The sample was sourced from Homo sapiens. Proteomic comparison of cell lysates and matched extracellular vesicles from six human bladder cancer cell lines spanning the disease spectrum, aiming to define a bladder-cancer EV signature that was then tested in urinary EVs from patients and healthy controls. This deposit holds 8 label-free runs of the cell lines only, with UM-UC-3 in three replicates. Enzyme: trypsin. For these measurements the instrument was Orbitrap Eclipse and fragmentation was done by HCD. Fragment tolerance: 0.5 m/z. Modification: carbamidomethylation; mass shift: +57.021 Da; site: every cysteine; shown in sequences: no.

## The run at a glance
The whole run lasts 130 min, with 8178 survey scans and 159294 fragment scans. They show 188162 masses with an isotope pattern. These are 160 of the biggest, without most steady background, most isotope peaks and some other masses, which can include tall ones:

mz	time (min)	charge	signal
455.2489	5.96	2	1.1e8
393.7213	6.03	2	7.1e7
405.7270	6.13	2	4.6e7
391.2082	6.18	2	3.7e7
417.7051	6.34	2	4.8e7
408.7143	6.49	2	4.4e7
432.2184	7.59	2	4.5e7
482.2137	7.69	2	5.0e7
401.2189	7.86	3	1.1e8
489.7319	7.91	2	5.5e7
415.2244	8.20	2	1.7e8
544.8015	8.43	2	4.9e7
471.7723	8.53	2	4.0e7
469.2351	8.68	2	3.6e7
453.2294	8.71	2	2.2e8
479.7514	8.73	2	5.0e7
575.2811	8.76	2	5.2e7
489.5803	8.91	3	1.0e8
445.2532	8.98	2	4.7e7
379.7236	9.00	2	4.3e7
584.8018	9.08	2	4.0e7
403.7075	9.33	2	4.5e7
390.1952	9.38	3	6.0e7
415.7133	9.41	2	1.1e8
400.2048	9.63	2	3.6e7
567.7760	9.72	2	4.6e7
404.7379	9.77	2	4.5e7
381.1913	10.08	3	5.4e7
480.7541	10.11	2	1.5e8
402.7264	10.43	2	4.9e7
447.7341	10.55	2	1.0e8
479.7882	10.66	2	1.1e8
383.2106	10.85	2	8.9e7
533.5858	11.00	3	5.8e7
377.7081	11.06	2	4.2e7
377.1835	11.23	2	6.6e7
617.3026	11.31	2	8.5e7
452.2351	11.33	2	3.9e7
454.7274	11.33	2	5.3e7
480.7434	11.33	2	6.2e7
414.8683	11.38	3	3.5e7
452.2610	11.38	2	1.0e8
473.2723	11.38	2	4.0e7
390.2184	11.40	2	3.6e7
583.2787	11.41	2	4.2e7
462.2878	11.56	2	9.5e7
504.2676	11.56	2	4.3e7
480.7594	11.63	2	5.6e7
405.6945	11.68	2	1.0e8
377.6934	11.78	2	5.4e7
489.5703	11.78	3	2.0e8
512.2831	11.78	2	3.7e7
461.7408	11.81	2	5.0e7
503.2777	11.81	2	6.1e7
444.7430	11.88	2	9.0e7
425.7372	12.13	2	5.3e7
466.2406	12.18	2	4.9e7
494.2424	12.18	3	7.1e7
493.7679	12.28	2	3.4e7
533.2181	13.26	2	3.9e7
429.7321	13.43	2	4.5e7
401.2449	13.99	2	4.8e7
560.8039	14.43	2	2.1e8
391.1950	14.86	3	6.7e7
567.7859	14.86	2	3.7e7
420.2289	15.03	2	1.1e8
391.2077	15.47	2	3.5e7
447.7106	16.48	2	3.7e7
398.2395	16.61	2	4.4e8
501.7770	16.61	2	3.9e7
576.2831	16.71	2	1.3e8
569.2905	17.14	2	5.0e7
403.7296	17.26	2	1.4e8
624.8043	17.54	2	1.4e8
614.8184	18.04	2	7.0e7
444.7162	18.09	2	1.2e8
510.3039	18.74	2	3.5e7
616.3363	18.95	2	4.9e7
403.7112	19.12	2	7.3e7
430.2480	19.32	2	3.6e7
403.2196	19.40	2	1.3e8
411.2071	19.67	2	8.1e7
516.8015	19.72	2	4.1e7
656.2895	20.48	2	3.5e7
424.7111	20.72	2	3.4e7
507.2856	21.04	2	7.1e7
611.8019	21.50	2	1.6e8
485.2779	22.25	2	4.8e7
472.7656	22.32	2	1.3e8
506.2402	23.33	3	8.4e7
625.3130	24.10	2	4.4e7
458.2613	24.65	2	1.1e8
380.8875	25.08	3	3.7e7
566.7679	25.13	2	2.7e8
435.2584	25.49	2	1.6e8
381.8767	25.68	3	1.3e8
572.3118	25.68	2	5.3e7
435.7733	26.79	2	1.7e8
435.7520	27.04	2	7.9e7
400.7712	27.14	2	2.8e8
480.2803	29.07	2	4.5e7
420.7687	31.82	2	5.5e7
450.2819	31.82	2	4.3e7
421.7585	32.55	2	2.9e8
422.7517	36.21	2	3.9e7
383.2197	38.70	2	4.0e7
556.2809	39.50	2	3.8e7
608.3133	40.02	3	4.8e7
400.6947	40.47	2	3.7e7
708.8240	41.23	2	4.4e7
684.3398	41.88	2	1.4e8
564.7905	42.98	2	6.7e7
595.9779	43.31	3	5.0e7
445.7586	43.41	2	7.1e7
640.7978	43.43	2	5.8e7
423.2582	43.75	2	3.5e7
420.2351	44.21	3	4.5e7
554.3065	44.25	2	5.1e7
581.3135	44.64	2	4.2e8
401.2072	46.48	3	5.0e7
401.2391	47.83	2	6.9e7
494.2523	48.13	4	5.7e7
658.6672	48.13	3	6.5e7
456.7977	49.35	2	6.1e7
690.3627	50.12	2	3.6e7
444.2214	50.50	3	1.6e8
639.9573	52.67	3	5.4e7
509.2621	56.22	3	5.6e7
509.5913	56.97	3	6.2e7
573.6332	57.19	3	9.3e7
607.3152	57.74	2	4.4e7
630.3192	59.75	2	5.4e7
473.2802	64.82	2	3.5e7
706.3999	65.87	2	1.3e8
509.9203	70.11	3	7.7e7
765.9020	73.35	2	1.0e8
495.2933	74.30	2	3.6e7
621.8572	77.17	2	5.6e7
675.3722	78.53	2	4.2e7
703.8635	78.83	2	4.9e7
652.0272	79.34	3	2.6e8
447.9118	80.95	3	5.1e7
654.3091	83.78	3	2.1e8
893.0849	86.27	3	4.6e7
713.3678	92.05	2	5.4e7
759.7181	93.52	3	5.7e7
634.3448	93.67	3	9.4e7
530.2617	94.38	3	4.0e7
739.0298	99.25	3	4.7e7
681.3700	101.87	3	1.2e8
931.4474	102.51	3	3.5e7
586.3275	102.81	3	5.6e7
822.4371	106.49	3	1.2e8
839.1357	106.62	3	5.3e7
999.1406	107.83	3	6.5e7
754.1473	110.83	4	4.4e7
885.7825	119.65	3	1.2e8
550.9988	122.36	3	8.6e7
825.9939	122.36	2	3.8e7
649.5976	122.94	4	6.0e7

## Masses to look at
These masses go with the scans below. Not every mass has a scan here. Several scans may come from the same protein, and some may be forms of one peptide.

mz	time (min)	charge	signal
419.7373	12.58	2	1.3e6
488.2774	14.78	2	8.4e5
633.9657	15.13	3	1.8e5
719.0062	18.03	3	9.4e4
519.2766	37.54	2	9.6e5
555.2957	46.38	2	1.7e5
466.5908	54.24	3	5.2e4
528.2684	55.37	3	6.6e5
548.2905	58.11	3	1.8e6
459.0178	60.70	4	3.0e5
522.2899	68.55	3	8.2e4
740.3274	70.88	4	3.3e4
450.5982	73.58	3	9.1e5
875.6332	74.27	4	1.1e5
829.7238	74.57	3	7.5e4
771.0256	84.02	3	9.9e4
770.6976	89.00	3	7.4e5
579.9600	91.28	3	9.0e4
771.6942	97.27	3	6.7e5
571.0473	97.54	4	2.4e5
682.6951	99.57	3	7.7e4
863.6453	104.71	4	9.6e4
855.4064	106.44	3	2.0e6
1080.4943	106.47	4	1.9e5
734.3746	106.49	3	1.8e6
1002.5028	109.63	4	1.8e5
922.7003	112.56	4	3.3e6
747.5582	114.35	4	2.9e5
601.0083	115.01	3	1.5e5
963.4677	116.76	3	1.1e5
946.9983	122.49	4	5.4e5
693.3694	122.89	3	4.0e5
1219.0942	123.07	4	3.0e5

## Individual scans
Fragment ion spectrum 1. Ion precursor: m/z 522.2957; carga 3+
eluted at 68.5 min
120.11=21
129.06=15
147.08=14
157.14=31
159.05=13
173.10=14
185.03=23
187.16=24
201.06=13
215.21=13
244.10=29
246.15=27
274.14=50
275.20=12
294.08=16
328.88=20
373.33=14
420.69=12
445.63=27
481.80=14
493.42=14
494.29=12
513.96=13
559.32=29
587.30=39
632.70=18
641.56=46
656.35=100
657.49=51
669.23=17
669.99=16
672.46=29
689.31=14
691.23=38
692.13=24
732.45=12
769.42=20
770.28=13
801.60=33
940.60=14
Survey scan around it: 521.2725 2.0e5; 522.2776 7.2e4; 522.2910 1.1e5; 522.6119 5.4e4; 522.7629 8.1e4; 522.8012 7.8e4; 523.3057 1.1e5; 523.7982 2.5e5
Candidate: SPVSLTAHSLIGASPK
Confidence in the match: probable, 90%
Source protein: Retinoblastoma-like protein 1 (RBL1, P28749)
Fragment matches: b_7 at 656.35, b_7+i at 657.49, y_13^2 at 641.56, y_14^2 at 691.23, a_2 at 157.14, y_2 at 244.10, b_2 at 185.03, y_1-H2O at 129.06, y_1 at 147.08, y_15^3 at 493.42, y_10-H2O^2 at 481.80

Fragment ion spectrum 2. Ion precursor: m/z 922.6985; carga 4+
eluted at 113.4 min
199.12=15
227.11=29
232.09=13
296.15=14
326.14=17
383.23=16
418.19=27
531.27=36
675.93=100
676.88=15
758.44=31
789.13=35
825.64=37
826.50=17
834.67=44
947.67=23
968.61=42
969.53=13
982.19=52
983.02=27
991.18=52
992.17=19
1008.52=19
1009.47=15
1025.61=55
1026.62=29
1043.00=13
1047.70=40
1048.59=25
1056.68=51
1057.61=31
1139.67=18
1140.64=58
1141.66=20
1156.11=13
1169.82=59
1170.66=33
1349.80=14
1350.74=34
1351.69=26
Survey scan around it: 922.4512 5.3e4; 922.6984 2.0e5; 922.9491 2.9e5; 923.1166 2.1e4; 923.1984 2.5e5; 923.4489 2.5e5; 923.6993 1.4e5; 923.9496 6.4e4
Candidate: MTEQHFPHPIQSFSPESMPEPLN[+0.9840]GPINILGEGR
Confidence in the match: probable, 85%
Source protein: Phosphoribosylformylglycinamidine synthase (PFAS, O15067)
Fragment matches: y_13^2 at 675.93, b_20^2 at 1169.82, y_11 at 1140.64, y_10 at 1025.61, b_17^2 at 991.18, b_17-H2O^2 at 982.19, b_18^2 at 1056.68, b_14^2 at 834.67, y_9 at 968.61, y_5 at 531.27, y_15^2 at 789.13, y_13 at 1350.74, y_7 at 758.44, y_10+i at 1026.62, y_4 at 418.19, y_13+i at 1351.69, b_16^2 at 947.67, y_11+i at 1141.66, b_8 or y_10-NH3 at 1008.52, y_2 at 232.09, y_9+i at 969.53

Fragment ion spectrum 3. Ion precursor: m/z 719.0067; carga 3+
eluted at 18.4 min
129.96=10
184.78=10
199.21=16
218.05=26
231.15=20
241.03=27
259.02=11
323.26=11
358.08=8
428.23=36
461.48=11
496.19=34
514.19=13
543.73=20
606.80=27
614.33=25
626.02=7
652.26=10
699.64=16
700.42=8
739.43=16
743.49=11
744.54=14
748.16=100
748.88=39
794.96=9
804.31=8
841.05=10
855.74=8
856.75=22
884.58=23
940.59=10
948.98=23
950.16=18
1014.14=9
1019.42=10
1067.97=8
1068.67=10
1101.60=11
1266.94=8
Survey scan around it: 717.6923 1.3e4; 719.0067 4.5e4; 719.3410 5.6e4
Candidate: EEEGSEPPKAETQEGEPIAK
Confidence in the match: confident, 99%
Source protein: Peptidyl-prolyl cis-trans isomerase E (PPIE, Q9UNP9)
Fragment matches: y_14^2 at 748.16, y_4 at 428.23, b_2-H2O at 241.03, y_2 at 218.05, y_6 at 614.33, y_18^2 at 948.98, y_17^2 at 884.58, a_2 at 231.15, y_13^2 at 699.64, b_5-H2O at 514.19, y_7 at 743.49, y_10 at 1101.60, b_2 at 259.02, y_1-NH3 or b_2^2 at 129.96

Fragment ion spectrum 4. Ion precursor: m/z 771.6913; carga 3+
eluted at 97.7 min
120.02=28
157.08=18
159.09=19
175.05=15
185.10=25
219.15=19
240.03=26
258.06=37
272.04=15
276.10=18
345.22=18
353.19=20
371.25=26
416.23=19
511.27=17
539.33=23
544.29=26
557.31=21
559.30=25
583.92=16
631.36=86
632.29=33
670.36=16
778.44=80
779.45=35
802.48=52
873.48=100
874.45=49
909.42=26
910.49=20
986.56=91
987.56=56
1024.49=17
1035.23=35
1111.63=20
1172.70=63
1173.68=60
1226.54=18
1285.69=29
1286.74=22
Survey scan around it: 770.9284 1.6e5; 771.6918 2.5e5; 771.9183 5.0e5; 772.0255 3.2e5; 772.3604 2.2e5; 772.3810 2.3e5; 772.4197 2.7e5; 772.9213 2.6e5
Candidate: AILQEN[+0.9840]GCLSDSDMFSQAGLR
Confidence in the match: probable, 90%
Source protein: Leucine-rich PPR motif-containing protein, mitochondrial (LRPPRC, P42704)
Fragment matches: y_6 at 631.36, y_7 at 778.44, y_7+i at 779.45, y_6+i at 632.29, Imm-F at 120.02, y_8 at 909.42, y_5 at 544.29, b_2 at 185.10, y_10 at 1111.63, y_4 at 416.23, a_2 or y_1-H2O at 157.08, y_3 at 345.22, y_11 at 1226.54, y_9 at 1024.49, b_6 at 670.36, y_1 at 175.05

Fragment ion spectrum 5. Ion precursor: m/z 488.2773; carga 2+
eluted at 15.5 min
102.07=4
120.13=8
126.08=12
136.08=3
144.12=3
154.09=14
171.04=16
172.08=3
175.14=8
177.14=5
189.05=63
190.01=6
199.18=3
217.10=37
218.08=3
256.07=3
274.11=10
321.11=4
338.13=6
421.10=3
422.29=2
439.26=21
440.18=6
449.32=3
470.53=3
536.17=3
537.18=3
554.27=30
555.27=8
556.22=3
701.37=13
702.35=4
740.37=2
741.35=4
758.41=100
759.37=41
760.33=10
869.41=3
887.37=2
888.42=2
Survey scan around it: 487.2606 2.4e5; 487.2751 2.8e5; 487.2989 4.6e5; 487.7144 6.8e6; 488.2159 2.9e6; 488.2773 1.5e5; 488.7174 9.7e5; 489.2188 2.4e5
Candidate: no peptide assigned

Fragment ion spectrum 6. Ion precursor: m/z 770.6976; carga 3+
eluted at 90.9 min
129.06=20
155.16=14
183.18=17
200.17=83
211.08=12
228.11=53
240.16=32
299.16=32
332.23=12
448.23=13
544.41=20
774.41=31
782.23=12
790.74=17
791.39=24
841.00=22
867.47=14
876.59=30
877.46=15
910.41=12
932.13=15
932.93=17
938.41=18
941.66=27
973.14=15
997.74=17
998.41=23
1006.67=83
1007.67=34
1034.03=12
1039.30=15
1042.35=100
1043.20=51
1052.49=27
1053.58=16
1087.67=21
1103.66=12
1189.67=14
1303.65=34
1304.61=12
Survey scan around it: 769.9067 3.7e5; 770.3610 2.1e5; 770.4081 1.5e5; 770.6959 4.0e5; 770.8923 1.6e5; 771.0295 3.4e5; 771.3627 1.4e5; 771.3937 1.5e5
Candidate: NLAMEATYINHNFSQQCLR
Confidence in the match: confident, 99%
Source protein: Eukaryotic translation initiation factor 3 subunit D (EIF3D, O15371)
Fragment matches: y_17^2 at 1042.35, a_2 at 200.17, y_16^2 at 1006.67, b_2 at 228.11, y_10 at 1303.65, b_3 at 299.16, y_14^2 at 876.59, y_8 at 1052.49, y_6 at 791.39, y_13^2 at 841.00, y_7 at 938.41, y_12^2 at 790.74, y_8+i at 1053.58, b_16^2 or y_15-H2O^2 at 932.13, y_9 at 1189.67, y_14-H2O^2 at 867.47, y_3 at 448.23, b_2-NH3 at 211.08, y_10+i at 1304.61

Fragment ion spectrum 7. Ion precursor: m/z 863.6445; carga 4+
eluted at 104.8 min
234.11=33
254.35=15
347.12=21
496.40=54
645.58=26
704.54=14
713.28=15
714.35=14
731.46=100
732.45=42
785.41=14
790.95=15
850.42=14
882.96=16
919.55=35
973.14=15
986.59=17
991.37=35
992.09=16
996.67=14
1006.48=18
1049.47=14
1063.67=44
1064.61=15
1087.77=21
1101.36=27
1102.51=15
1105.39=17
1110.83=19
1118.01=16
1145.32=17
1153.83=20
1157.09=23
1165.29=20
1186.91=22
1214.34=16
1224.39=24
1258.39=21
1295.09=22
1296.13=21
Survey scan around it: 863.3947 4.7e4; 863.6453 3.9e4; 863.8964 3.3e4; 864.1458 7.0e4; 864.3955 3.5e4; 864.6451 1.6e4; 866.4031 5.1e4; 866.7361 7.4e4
Candidate: ECEHCDCLQGFQLTHSLGGGTGSGMGTLLISK isolated at M+1
Confidence in the match: probable, 90%
Source protein: Tubulin beta-6 chain (TUBB6, Q9BUF5)
Fragment matches: y_7 at 731.46, b_7^2 at 496.40, y_11 at 1063.67, y_7+i at 732.45, y_9 at 919.55, b_7 at 991.37, y_2 at 234.11, b_10^2 at 645.58, b_24^2 at 1295.09, y_3 at 347.12, y_24-H2O^2 at 1165.29, y_10 at 1006.48, b_9-H2O or b_22-H2O^2 at 1214.34, y_11+i at 1064.61, b_7-H2O at 973.14, b_17-H2O^2 at 1049.47

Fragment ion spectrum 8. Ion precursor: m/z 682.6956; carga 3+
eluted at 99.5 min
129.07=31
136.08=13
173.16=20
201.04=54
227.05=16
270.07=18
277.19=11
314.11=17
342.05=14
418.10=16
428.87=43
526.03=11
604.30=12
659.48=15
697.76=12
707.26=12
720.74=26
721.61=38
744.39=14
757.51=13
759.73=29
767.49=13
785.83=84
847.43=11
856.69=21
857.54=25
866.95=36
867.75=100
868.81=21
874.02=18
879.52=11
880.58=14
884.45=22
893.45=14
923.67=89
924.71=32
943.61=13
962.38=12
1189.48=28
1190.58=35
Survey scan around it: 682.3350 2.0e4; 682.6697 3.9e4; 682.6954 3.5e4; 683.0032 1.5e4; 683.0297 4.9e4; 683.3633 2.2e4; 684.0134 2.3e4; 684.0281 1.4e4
Candidate: AEIYEMRPLSPPSLSLSR
Confidence in the match: probable, 90%
Source protein: Protoheme IX farnesyltransferase, mitochondrial (COX10, Q12887)
Fragment matches: y_16^2 at 923.67, y_14^2 at 785.83, b_2 at 201.04, y_8^2 at 428.87, y_15^2 at 866.95, b_10 at 1190.58, y_13^2 at 720.74, b_16-NH3^2 or b_16-H2O^2 at 884.45, y_8 at 856.69, a_2 at 173.16, b_3 at 314.11, b_7 at 893.45, Imm-Y at 136.08, y_9 at 943.61, a_8 at 962.38

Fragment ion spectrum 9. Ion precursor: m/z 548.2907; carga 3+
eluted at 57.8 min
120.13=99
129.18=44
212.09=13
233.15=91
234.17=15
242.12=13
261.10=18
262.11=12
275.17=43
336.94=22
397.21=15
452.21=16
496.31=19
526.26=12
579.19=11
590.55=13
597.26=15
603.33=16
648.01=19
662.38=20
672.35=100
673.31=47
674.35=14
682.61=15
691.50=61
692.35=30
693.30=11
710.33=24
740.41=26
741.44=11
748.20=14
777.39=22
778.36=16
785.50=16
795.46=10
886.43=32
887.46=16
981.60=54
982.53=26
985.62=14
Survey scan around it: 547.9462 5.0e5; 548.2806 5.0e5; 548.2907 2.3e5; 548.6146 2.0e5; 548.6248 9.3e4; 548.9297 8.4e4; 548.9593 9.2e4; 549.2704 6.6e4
Candidate: not identified

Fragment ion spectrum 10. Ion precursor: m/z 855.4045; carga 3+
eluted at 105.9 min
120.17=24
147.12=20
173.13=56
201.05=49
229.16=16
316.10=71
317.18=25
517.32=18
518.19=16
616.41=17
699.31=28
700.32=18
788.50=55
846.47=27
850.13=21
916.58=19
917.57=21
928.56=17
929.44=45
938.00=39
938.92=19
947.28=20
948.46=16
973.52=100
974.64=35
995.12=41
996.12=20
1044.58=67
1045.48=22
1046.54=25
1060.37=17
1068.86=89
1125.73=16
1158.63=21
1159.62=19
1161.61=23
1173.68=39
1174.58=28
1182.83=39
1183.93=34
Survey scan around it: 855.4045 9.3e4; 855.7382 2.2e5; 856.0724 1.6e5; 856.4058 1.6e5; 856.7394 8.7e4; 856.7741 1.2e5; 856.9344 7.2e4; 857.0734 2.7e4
Candidate: SLDLFNCEVTNLN[+0.9840]DYRESVFK
Confidence in the match: possible, 45%
Alternative assignments: SLDLFNCEVTNLNDYR[+0.9840]ESVFK [unlikely, 10%]; SLDLFNCEVTN[+0.9840]LNDYRESVFK [unlikely, 5%]
The fragments leave the site open.
Source protein: Acidic leucine-rich nuclear phosphoprotein 32 family member B (ANP32B, Q92688), if the peptide is right
Fragment matches (best match): y_17^2 at 1068.86, b_3 at 316.10, a_2 at 173.13, b_2 at 201.05, y_16^2 at 995.12, y_15^2 at 938.00, y_19-H2O^2 at 1173.68, y_19^2 at 1182.83, Imm-F at 120.17, y_9 at 1158.63, y_1 at 147.12, y_9+i at 1159.62, y_7 at 928.56, b_9-H2O at 1060.37

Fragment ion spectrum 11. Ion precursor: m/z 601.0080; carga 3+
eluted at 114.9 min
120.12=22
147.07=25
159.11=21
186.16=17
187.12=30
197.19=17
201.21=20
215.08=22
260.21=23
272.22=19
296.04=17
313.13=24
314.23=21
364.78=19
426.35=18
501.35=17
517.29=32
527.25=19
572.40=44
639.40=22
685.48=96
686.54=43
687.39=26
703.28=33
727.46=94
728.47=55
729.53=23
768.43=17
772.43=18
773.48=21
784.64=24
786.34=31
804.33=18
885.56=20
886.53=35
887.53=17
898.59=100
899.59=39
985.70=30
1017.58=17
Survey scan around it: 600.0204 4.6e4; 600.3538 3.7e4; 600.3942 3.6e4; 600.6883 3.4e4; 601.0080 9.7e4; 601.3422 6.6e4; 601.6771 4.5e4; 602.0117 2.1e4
Candidate: TGLSSEQTVNVLAQILK
Confidence in the match: confident, 99%
Source protein: General transcription factor IIF subunit 1 (GTF2F1, P35269)
Fragment matches: y_8 at 898.59, y_6 at 685.48, y_5 at 572.40, y_6+i at 686.54, y_8+i at 899.59, b_7 at 703.28, b_8-H2O at 786.34, y_3^2 at 187.12, y_1 at 147.07, y_7 at 784.64, y_2 at 260.21, b_2 at 159.11, b_3 at 272.22, b_8 at 804.33, b_10 at 1017.58, y_4 at 501.35

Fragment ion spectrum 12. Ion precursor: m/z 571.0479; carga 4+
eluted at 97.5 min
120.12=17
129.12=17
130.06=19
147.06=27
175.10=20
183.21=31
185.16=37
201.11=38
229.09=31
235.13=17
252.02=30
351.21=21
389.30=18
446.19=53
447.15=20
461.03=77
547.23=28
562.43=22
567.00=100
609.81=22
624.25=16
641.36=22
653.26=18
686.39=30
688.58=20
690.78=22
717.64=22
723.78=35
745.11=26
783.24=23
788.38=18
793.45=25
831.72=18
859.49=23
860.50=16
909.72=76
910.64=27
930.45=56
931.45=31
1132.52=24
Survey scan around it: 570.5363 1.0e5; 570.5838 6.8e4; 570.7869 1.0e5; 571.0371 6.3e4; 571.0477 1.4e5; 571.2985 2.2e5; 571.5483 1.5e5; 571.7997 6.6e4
Candidate: IVNHPTMLQDPDVREFLEK
Confidence in the match: confident, 99%
Source protein: Sorting nexin-1 (SNX1, Q13596)
Fragment matches: y_7^2 at 461.03, y_15^2 at 909.72, b_4-H2O at 446.19, a_2 at 185.16, y_18^3 at 723.78, y_1 at 147.06, y_12^2 at 745.11, b_7 at 793.45, y_9 at 1132.52, b_4-H2O+i at 447.15, y_11^2 at 688.58, y_1-NH3 at 130.06, y_3 at 389.30, Imm-F at 120.12, y_1-H2O at 129.12, y_10^2 or b_11^2 at 624.25

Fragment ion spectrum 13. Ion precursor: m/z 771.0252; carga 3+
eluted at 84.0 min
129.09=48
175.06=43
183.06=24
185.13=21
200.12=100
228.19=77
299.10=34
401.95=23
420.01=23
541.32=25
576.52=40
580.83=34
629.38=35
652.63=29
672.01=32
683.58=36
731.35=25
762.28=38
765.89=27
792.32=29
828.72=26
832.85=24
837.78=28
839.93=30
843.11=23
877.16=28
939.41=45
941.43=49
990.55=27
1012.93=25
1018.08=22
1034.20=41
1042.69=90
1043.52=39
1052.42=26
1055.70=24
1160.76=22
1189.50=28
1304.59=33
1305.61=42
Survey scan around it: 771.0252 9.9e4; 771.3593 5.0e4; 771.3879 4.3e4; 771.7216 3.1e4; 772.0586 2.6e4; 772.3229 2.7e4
Against scan 6, the neutral mass is about 0.98 Da heavier. The peaks in common include that scan's b_2, b_3, y_8, y_9 and y_17^2.
Candidate: NLAMEATYIN[+0.9840]HNFSQQCLR
Confidence in the match: possible, 50%
Alternative assignments: NLAMEATYINHNFSQ[+0.9840]QCLR [possible, 45%]
The fragments leave the site open.
Source protein: Eukaryotic translation initiation factor 3 subunit D (EIF3D, O15371)
Fragment matches (best match): a_2 at 200.12, y_17^2 at 1042.69, b_2 at 228.19, y_15^2 at 941.43, y_1 at 175.06, y_4 at 576.52, b_3 at 299.10, y_10 at 1304.59, y_16^3 at 672.01, y_10^2 at 652.63, y_9 at 1189.50, y_14^2 at 877.16, y_8 at 1052.42, b_7 at 731.35, b_5-H2O at 541.32, b_17^2 at 1012.93, y_13-NH3^2 or y_13-H2O^2 at 832.85

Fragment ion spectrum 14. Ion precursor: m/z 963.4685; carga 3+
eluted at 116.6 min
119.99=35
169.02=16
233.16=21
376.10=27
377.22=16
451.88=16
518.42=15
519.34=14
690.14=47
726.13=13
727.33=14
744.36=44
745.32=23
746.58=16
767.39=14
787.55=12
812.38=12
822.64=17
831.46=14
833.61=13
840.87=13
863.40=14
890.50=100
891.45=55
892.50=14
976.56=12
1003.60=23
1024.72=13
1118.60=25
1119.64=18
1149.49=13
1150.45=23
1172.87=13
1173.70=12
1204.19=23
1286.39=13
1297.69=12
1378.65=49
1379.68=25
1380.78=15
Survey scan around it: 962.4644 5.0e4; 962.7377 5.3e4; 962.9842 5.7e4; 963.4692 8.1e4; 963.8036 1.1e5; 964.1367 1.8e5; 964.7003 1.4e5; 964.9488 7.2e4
Candidate: FFAGSQEPMATFPVPYDLPPELYGSK
Confidence in the match: probable, 90%
Source protein: Tyrosyl-DNA phosphodiesterase 1 (TDP1, Q9NUW8)
Fragment matches: y_8 at 890.50, y_8+i at 891.45, y_12 at 1378.65, y_12^2 at 690.14, Imm-F at 119.99, y_10 at 1118.60, y_12+i at 1379.68, b_11-NH3 at 1150.45, y_9 at 1003.60, y_10+i at 1119.64, b_7 at 767.39, b_11-H2O at 1149.49, y_24^2 at 1297.69

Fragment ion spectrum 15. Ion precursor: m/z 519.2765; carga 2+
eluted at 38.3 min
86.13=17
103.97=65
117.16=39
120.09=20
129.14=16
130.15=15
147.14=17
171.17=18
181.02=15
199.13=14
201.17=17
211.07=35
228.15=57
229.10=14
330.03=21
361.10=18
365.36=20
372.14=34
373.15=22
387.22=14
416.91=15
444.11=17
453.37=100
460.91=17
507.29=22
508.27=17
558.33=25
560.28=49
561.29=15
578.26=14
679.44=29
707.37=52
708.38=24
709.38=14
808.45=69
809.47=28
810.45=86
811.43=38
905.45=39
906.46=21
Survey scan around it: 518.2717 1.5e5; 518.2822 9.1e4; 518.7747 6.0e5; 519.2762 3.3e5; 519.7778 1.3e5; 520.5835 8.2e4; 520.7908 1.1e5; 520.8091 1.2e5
Candidate: VQMTAAAFAK
Confidence in the match: confident, 99%
Source protein: Inositol hexakisphosphate and diphosphoinositol-pentakisphosphate kinase 2 (PPIP5K2, O43314) (or a close relative)
Fragment matches: y_8 at 810.45, Imm-M at 103.97, b_2 at 228.15, y_8+i at 811.43, b_2-NH3 at 211.07, y_7 at 679.44, y_5 at 507.29, Imm-F at 120.09, y_3 at 365.36, y_2-NH3 at 201.17, y_9-H2O^2 at 460.91, y_1 at 147.14, y_1-H2O at 129.14, y_6 at 578.26

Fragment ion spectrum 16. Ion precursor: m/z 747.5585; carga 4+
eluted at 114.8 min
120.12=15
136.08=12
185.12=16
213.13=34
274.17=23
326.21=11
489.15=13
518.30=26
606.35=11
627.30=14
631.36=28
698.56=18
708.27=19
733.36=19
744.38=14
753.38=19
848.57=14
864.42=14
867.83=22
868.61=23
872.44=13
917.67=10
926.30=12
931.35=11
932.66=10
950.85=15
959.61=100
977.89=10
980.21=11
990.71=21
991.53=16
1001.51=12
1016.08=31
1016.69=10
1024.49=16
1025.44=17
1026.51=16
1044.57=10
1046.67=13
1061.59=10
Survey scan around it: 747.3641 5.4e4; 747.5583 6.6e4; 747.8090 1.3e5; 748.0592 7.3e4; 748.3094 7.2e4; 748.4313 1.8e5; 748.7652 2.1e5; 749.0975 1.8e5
Candidate: MEDSMDMDMS[+79.9663]PLRPQNYLFGCELK
Confidence in the match: likely, 75%
Source protein: Nucleophosmin (NPM1, P06748), if the peptide is right
Fragment matches: y_14^2 at 867.83, y_6 at 753.38, Imm-F at 120.12, Imm-Y at 136.08, b_16^2 at 980.21, y_5 at 606.35, b_17^2 at 1061.59

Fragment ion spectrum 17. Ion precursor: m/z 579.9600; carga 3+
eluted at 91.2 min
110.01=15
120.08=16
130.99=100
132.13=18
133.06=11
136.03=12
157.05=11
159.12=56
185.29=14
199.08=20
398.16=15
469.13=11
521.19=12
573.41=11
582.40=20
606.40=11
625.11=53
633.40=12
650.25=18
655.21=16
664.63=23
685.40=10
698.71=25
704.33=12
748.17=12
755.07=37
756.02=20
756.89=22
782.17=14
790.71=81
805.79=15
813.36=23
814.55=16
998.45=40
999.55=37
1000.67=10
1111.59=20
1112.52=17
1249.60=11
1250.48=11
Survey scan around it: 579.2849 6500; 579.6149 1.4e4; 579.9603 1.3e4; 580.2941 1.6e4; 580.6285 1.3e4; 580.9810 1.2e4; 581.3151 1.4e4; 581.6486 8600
Candidate: SAALFHLGQYETCLK
Confidence in the match: confident, 99%
Source protein: Protein-lysine N-methyltransferase SMYD4 (SMYD4, Q8IYR2)
Fragment matches: a_2 at 130.99, y_13^2 at 790.71, b_2 at 159.12, y_10^2 at 625.11, y_8 at 998.45, y_12^2 at 755.07, y_11^2 at 698.71, y_6 at 813.36, y_9 at 1111.59, y_5 at 650.25, y_9+i at 1112.52, Imm-F at 120.08, Imm-H at 110.01, Imm-Y at 136.03, y_4 at 521.19

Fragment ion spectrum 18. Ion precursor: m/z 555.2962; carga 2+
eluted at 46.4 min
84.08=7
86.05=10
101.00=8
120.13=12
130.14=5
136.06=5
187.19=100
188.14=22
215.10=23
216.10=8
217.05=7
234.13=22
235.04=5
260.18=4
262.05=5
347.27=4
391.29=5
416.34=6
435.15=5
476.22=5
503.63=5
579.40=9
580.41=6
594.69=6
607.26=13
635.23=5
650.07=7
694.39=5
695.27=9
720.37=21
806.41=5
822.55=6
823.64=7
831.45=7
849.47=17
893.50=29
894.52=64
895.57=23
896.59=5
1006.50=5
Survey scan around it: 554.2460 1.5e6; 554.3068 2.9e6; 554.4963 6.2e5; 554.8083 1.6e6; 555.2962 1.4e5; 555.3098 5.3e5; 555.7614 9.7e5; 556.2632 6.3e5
Candidate: SQASEFLLSK
Confidence in the match: confident, 99%
Source protein: Dynein heavy chain domain-containing protein 1 (DNHD1, Q96M86)
Fragment matches: y_8 at 894.52, y_8+i at 895.57, y_2 at 234.13, y_5 at 607.26, Imm-F at 120.13, Imm-L/I at 86.05, y_7 at 823.64, y_1-NH3 at 130.14, y_7-NH3 at 806.41, y_3 at 347.27

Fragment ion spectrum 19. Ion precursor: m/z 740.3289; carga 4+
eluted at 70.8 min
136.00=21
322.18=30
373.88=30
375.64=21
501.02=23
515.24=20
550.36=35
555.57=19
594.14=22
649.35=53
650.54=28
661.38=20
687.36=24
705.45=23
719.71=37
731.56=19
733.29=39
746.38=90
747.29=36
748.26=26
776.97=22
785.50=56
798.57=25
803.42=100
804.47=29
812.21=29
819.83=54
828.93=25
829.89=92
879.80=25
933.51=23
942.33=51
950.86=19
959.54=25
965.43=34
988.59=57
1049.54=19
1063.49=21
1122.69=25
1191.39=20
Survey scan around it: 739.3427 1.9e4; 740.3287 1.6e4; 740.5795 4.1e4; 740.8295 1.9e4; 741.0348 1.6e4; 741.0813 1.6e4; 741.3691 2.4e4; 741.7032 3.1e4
Candidate: RIFSGGDQSFSHYSSPQNCGPPDDFR
Confidence in the match: probable, 90%
Source protein: Probable E3 ubiquitin-protein ligase HERC4 (HERC4, Q5GLZ8)
Fragment matches: y_7 at 803.42, y_6 at 746.38, b_14^2 at 785.50, y_5 at 649.35, b_19^3 at 719.71, y_6+i at 747.29, y_2 at 322.18, y_6^2 at 373.88, y_7+i at 804.47, y_5+i at 650.54, b_24^3 or y_15-H2O^2 at 879.80, b_15^2 at 828.93, a_7 at 705.45, y_18^2 at 1049.54

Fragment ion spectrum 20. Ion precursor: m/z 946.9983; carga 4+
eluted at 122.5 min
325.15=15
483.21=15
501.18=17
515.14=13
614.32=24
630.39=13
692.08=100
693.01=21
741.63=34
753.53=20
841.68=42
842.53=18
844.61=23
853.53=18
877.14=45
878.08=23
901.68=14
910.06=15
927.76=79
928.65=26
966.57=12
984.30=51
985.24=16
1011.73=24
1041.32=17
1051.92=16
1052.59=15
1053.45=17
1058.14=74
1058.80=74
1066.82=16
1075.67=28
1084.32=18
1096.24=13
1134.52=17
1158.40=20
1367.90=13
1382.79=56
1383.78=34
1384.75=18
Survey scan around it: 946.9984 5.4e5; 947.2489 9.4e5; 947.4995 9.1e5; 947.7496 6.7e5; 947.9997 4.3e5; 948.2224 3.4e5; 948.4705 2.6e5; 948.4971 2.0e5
Candidate: VGSAADIPINISETDLSLLTATVVPPSGREEPCLLK, carrying a sodium ion in place of a proton (+21.982 Da) at an undetermined site
Confidence in the match: possible, 40%
Source protein: Filamin-A (FLNA, P21333), if the peptide is right
Fragment matches: y_12^2 at 692.08, y_17^2 at 927.76, y_29^3 at 1058.14, y_12 at 1382.79, y_18^2 at 984.30, y_16^2 at 877.14, y_15^2 at 841.68, y_12+i at 1383.78, y_13^2 at 741.63, b_7 at 614.32, b_15^2 at 753.53, b_17^2 at 853.53, y_20^2 at 1084.32, b_6 at 501.18, b_21^2 at 1052.59, b_6-H2O at 483.21, b_18^2 at 910.06, y_5 at 630.39, y_25^2 at 1367.90, b_19^2 at 966.57

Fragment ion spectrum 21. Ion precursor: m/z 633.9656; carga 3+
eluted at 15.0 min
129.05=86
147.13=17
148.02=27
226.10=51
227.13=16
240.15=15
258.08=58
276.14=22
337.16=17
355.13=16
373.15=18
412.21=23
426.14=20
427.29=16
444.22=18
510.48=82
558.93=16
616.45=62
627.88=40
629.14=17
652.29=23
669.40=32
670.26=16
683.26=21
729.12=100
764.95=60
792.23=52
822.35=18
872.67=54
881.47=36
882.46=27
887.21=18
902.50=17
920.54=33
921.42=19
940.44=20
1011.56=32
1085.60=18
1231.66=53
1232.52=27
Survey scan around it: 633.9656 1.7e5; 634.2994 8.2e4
Candidate: [+27.9949]-KTDAPQPDVKEEEEEK
Confidence in the match: probable, 85%
Source protein: Calnexin (CANX, P27824)
Fragment matches: y_12^2 at 729.12, a_1 or y_1-H2O at 129.05, y_8^2 at 510.48, y_10^2 at 616.45, b_2 at 258.08, y_15^2 at 872.67, y_10 at 1231.66, y_6 at 792.23, b_8 at 881.47, y_7 at 920.54, b_6 at 669.40, y_10+i at 1232.52, b_6-NH3 at 652.29, y_2 at 276.14, b_4-H2O at 426.14, y_7+i at 921.42, b_4 at 444.22, b_3 at 373.15, y_14^2 at 822.35, y_7-H2O at 902.50, y_1 at 147.13, y_9-H2O^2 at 558.93, b_6+i at 670.26, b_3-H2O at 355.13, b_2-H2O at 240.15

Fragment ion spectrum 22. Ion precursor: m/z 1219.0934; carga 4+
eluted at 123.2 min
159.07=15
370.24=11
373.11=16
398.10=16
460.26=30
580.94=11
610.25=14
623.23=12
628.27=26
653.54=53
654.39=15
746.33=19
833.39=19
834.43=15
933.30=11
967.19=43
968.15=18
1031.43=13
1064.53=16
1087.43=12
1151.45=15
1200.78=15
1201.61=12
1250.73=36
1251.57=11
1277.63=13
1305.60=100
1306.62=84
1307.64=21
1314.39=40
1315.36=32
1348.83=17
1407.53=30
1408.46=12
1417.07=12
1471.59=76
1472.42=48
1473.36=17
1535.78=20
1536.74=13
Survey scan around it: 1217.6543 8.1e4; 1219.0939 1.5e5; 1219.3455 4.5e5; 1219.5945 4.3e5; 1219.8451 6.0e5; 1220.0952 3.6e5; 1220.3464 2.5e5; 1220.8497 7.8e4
Candidate: no reliable match

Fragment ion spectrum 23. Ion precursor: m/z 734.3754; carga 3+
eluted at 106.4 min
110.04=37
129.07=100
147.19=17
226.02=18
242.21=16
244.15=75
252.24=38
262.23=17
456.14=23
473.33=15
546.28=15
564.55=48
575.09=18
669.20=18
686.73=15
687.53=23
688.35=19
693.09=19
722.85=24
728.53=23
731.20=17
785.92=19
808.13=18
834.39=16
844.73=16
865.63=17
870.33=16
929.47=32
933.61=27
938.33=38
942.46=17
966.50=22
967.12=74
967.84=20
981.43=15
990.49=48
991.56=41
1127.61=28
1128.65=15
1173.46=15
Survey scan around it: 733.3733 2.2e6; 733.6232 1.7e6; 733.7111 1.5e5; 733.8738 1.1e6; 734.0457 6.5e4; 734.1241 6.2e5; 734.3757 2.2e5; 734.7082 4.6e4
Candidate: [+27.9949]-LKGEMMDLQHGSLFLQTPK
Confidence in the match: likely, 75%
Source protein: L-lactate dehydrogenase B chain (LDHB, P07195), if the peptide is right
Fragment matches: y_1-H2O at 129.07, y_2 at 244.15, y_9 at 990.49, y_10^2 at 564.55, y_16^2 at 938.33, b_2-H2O at 252.24, Imm-H at 110.04, y_10 at 1127.61, y_8 at 933.61, y_18^3 at 687.53, p-H2O^3 at 728.53, b_4 at 456.14, y_17^2 at 966.50, y_14^2 at 808.13, b_12-H2O^2 at 669.20, y_2-H2O at 226.02, y_1 at 147.19, a_2 at 242.21, y_10+i at 1128.65, y_4 at 473.33

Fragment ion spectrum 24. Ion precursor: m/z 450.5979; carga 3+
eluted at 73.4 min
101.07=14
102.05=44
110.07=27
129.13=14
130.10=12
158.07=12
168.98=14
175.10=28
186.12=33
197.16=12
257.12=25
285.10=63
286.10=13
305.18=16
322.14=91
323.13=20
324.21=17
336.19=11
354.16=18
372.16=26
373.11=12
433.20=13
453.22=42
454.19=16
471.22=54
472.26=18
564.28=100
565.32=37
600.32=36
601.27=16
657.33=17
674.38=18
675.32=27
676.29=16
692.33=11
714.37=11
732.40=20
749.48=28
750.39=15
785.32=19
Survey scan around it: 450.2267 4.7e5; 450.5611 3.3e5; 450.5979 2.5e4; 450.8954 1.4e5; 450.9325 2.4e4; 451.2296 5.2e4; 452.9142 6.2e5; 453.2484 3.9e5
Candidate: unassigned

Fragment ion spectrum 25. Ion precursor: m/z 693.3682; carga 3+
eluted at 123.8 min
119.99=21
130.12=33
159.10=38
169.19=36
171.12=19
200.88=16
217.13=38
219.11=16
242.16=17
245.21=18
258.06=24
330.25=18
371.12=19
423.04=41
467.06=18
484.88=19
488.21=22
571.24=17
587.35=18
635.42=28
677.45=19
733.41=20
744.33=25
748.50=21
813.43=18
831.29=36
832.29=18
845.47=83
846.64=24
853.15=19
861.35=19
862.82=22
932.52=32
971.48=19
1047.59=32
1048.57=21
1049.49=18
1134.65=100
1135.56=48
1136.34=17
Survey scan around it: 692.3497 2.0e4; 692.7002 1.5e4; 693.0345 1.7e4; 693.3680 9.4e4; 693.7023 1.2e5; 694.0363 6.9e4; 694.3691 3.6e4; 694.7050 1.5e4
Candidate: IMESLAWLSDSPLFDLIK
Confidence in the match: confident, 99%
Source protein: Retinoblastoma-associated protein (RB1, P06400)
Fragment matches: y_10 at 1134.65, y_7 at 845.47, y_10+i at 1135.56, Imm-W at 159.10, a_2 at 217.13, b_7 at 831.29, y_1-NH3 at 130.12, y_8 at 932.52, y_9 at 1047.59, y_5 at 635.42, y_7+i at 846.64, y_4 at 488.21, Imm-F at 119.99, y_9+i at 1048.57, y_6 at 748.50, y_15^2 at 853.15, y_8^2 at 467.06, b_2 at 245.21, b_7+i at 832.29, b_7-H2O at 813.43, y_2-H2O at 242.16

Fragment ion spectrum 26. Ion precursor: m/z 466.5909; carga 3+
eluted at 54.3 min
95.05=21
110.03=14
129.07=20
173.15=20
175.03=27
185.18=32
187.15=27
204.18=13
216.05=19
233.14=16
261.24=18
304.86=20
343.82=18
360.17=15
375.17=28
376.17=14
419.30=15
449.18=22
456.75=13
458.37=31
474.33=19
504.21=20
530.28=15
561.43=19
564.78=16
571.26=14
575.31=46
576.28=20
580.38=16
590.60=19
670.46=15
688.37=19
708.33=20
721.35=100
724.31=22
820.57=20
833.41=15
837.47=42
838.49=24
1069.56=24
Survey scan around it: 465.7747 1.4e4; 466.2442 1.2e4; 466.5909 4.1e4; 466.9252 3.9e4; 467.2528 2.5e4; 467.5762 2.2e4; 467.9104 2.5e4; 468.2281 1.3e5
Candidate: LSQTMLGHVGLNK
Confidence in the match: confident, 99%
Source protein: High affinity 3',5'-cyclic-AMP phosphodiesterase 7A (PDE7A, Q13946)
Fragment matches: y_8 at 837.47, y_8+i at 838.49, y_10 at 1069.56, y_7 at 724.31, y_1-H2O at 129.07, a_2 at 173.15, b_5 at 561.43, y_2 at 261.24, y_5 at 530.28, y_8^2 at 419.30, Imm-H at 110.03

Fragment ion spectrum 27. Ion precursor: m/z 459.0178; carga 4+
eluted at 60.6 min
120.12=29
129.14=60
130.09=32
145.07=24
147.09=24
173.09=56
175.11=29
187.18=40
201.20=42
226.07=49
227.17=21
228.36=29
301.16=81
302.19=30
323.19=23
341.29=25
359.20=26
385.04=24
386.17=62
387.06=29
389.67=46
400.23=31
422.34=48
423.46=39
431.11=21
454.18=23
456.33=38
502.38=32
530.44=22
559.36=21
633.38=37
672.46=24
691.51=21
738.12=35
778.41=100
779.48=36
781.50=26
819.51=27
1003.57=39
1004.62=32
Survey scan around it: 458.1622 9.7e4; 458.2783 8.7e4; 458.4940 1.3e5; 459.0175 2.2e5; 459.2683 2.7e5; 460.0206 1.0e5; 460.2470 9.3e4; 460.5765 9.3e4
Candidate: VTASSGITIPKPPKPPDK
Confidence in the match: confident, 99%
Source protein: SWI/SNF-related matrix-associated actin-dependent regulator of chromatin subfamily E member 1 (SMARCE1, Q969G3)
Fragment matches: y_7 at 778.41, y_1-H2O at 129.14, a_2 at 173.09, b_2 at 201.20, y_9 at 1003.57, y_4 at 456.33, y_7+i at 779.48, y_14^2 or b_15^2 at 738.12, y_9^2 at 502.38, y_15^2 at 781.50, y_3 or b_4 at 359.20, y_1 at 147.09

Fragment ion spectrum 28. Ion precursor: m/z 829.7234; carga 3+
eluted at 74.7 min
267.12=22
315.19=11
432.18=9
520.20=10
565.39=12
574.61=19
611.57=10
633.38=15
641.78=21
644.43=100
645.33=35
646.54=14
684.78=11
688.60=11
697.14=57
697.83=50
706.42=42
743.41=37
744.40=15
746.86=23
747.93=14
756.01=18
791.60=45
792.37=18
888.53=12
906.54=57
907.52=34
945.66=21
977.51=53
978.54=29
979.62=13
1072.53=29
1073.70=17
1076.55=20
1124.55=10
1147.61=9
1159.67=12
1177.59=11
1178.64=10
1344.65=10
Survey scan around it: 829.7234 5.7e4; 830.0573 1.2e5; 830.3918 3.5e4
Candidate: [+27.9949]-THIQDNHDGTYTVAYVPDVTGR
Confidence in the match: unlikely, 35%
Source protein: Filamin-A (FLNA, P21333), if the peptide is right
Fragment matches: y_6 at 644.43, y_8 at 906.54, y_9 at 977.51, b_14^2 at 791.60, b_12^2 at 706.42, y_7 at 743.41, y_6+i at 645.33, y_8+i at 907.52, y_9+i at 978.54, b_13-H2O^2 or b_20-H2O^3 at 746.86, b_2 at 267.12, y_10 at 1076.55, b_13^2 at 756.01, y_7+i at 744.40, y_8-H2O at 888.53, y_3-H2O at 315.19, y_11 at 1177.59, y_11+i at 1178.64, y_4 at 432.18, b_10 at 1147.61

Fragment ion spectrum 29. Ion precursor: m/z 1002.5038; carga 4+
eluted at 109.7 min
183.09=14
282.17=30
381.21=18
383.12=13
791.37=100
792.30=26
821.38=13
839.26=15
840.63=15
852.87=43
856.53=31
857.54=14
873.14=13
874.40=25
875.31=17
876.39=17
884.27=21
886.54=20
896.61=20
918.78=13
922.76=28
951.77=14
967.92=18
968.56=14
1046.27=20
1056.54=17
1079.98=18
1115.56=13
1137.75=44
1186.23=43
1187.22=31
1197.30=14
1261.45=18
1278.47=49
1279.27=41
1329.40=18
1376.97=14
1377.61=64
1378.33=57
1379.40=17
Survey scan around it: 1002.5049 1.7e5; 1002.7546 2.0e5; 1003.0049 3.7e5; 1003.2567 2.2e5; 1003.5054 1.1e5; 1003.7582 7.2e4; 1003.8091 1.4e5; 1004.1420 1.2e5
Candidate: ENSGSGSVGVPIAVPTPSPPSVFPGHPVQFYSMNRPASR
Confidence in the match: possible, 60%
Source protein: Isoform 2 of Abl interactor 2 (ABI2, Q9NYB9-2) (or a close relative), if the peptide is right
Fragment matches: y_21^3 at 791.37, y_25^2 at 1377.61, y_23^2 or b_38^3 at 1278.47, y_20^2 at 1137.75, y_21^2 at 1186.23, y_23^3 at 852.87, b_10-H2O at 856.53, y_16^2 at 922.76, b_10 at 874.40, y_24^3 at 886.54, a_12 at 1056.54, b_10+i at 875.31, y_26^3 at 951.77, b_10-H2O+i at 857.54

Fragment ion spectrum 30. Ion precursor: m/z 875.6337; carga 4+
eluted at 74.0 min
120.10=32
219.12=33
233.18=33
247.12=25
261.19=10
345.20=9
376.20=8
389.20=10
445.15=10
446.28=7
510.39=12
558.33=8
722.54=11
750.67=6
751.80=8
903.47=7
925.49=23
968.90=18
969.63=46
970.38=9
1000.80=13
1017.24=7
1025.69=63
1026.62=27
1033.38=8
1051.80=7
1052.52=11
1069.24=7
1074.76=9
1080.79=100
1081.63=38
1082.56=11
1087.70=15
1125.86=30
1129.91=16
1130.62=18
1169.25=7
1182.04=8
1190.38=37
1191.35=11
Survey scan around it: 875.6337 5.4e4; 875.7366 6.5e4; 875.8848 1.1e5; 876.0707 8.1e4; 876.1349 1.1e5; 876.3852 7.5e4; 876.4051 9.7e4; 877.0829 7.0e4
Candidate: IFSGGDQSFSHYSSPQNCGPPDDFRCPNPTK
Confidence in the match: probable, 90%
Source protein: Probable E3 ubiquitin-protein ligase HERC4 (HERC4, Q5GLZ8)
Fragment matches: y_29^3 at 1080.79, a_2 at 233.18, Imm-F at 120.10, b_21^2 at 1125.86, y_30^3 at 1129.91, y_19^2 at 1087.70, y_17^2 or b_18^2 at 1000.80, y_8^2 at 510.39, b_28^3 at 1052.52, y_12^2 at 722.54, b_2 at 261.19, y_3 at 345.20, y_28^3 at 1051.80, y_23^3 at 903.47, y_20^2 at 1169.25

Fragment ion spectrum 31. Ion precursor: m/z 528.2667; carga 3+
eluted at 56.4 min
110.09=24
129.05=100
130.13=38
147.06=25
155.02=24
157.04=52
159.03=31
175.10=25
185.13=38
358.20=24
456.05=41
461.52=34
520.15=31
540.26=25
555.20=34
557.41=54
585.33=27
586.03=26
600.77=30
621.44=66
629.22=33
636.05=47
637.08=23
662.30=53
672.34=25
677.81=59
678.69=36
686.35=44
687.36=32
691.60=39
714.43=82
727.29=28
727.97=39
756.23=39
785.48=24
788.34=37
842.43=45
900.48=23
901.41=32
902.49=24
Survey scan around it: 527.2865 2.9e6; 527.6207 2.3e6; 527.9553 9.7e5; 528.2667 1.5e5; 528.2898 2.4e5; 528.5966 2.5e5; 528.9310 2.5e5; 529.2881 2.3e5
Candidate: RVGLSSDETSSDSLK isolated at M+2
Confidence in the match: likely, 65%
Source protein: Dynein heavy chain domain-containing protein 1 (DNHD1, Q96M86), if the peptide is right
Fragment matches: a_1 or y_1-H2O at 129.05, b_3^2 at 157.04, y_1 at 147.06, b_7^2 at 358.20

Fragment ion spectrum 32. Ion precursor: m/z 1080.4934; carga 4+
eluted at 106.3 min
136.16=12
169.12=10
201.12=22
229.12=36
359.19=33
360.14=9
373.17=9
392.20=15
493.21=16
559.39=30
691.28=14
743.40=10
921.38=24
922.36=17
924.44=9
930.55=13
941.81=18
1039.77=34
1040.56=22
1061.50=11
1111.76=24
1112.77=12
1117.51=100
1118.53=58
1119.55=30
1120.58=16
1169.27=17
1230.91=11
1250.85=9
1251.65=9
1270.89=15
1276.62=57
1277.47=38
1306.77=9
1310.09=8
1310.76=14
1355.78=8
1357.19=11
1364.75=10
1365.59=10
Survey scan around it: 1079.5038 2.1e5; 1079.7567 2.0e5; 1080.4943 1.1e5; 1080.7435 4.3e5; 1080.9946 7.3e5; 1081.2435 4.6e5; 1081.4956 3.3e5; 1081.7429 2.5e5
Candidate: not identified

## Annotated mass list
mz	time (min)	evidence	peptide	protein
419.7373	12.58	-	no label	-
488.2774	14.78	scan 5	no label	-
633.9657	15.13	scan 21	[+27.9949]-KTDAPQPDVKEEEEEK	CANX
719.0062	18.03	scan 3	EEEGSEPPKAETQEGEPIAK	PPIE
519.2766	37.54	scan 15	VQMTAAAFAK	PPIP5K2 (or a close relative)
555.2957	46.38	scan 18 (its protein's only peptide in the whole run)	SQASEFLLSK	DNHD1 (rests on one peptide)
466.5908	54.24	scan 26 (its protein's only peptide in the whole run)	LSQTMLGHVGLNK	PDE7A (rests on one peptide)
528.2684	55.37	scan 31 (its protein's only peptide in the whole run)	RVGLSSDETSSDSLK isolated at M+2 (uncertain)	DNHD1, if the peptide is right (rests on one peptide)
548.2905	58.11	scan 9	no label	-
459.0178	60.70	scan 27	VTASSGITIPKPPKPPDK	SMARCE1
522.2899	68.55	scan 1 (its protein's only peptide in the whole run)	SPVSLTAHSLIGASPK	RBL1 (rests on one peptide)
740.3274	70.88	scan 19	RIFSGGDQSFSHYSSPQNCGPPDDFR	HERC4
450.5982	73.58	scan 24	no label	-
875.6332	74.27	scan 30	IFSGGDQSFSHYSSPQNCGPPDDFRCPNPTK	HERC4
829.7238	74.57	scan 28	[+27.9949]-THIQDNHDGTYTVAYVPDVTGR (only a guess)	FLNA, if the peptide is right
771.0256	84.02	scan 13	NLAMEATYIN[+0.9840]HNFSQQCLR (site uncertain)	EIF3D
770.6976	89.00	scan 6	NLAMEATYINHNFSQQCLR	EIF3D
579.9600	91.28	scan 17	SAALFHLGQYETCLK	SMYD4
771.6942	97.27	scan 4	AILQEN[+0.9840]GCLSDSDMFSQAGLR	LRPPRC
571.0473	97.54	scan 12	IVNHPTMLQDPDVREFLEK	SNX1
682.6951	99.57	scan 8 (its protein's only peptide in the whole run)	AEIYEMRPLSPPSLSLSR	COX10 (rests on one peptide)
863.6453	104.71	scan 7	ECEHCDCLQGFQLTHSLGGGTGSGMGTLLISK isolated at M+1	TUBB6
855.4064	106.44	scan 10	SLDLFNCEVTNLN[+0.9840]DYRESVFK (only a guess)	ANP32B, if the peptide is right
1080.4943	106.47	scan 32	no label	-
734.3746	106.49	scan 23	[+27.9949]-LKGEMMDLQHGSLFLQTPK (uncertain)	LDHB, if the peptide is right
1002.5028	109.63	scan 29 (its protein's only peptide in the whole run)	ENSGSGSVGVPIAVPTPSPPSVFPGHPVQFYSMNRPASR (uncertain)	ABI2 (or a close relative), if the peptide is right (rests on one peptide)
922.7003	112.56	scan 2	MTEQHFPHPIQSFSPESMPEPLN[+0.9840]GPINILGEGR	PFAS
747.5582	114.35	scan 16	MEDSMDMDMS[+79.9663]PLRPQNYLFGCELK (uncertain)	NPM1, if the peptide is right
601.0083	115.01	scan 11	TGLSSEQTVNVLAQILK	GTF2F1
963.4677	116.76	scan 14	FFAGSQEPMATFPVPYDLPPELYGSK	TDP1
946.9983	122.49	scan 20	VGSAADIPINISETDLSLLTATVVPPSGREEPCLLK, carrying a sodium ion in place of a proton (+21.982 Da) at an undetermined site (only a guess)	FLNA, if the peptide is right
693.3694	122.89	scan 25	IMESLAWLSDSPLFDLIK	RB1
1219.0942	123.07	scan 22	no label	-

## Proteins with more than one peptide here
- Scans 19 and 30: 2 peptides of Probable E3 ubiquitin-protein ligase HERC4 (HERC4, Q5GLZ8). These scans cover residues 366-397 of its 1057 residues.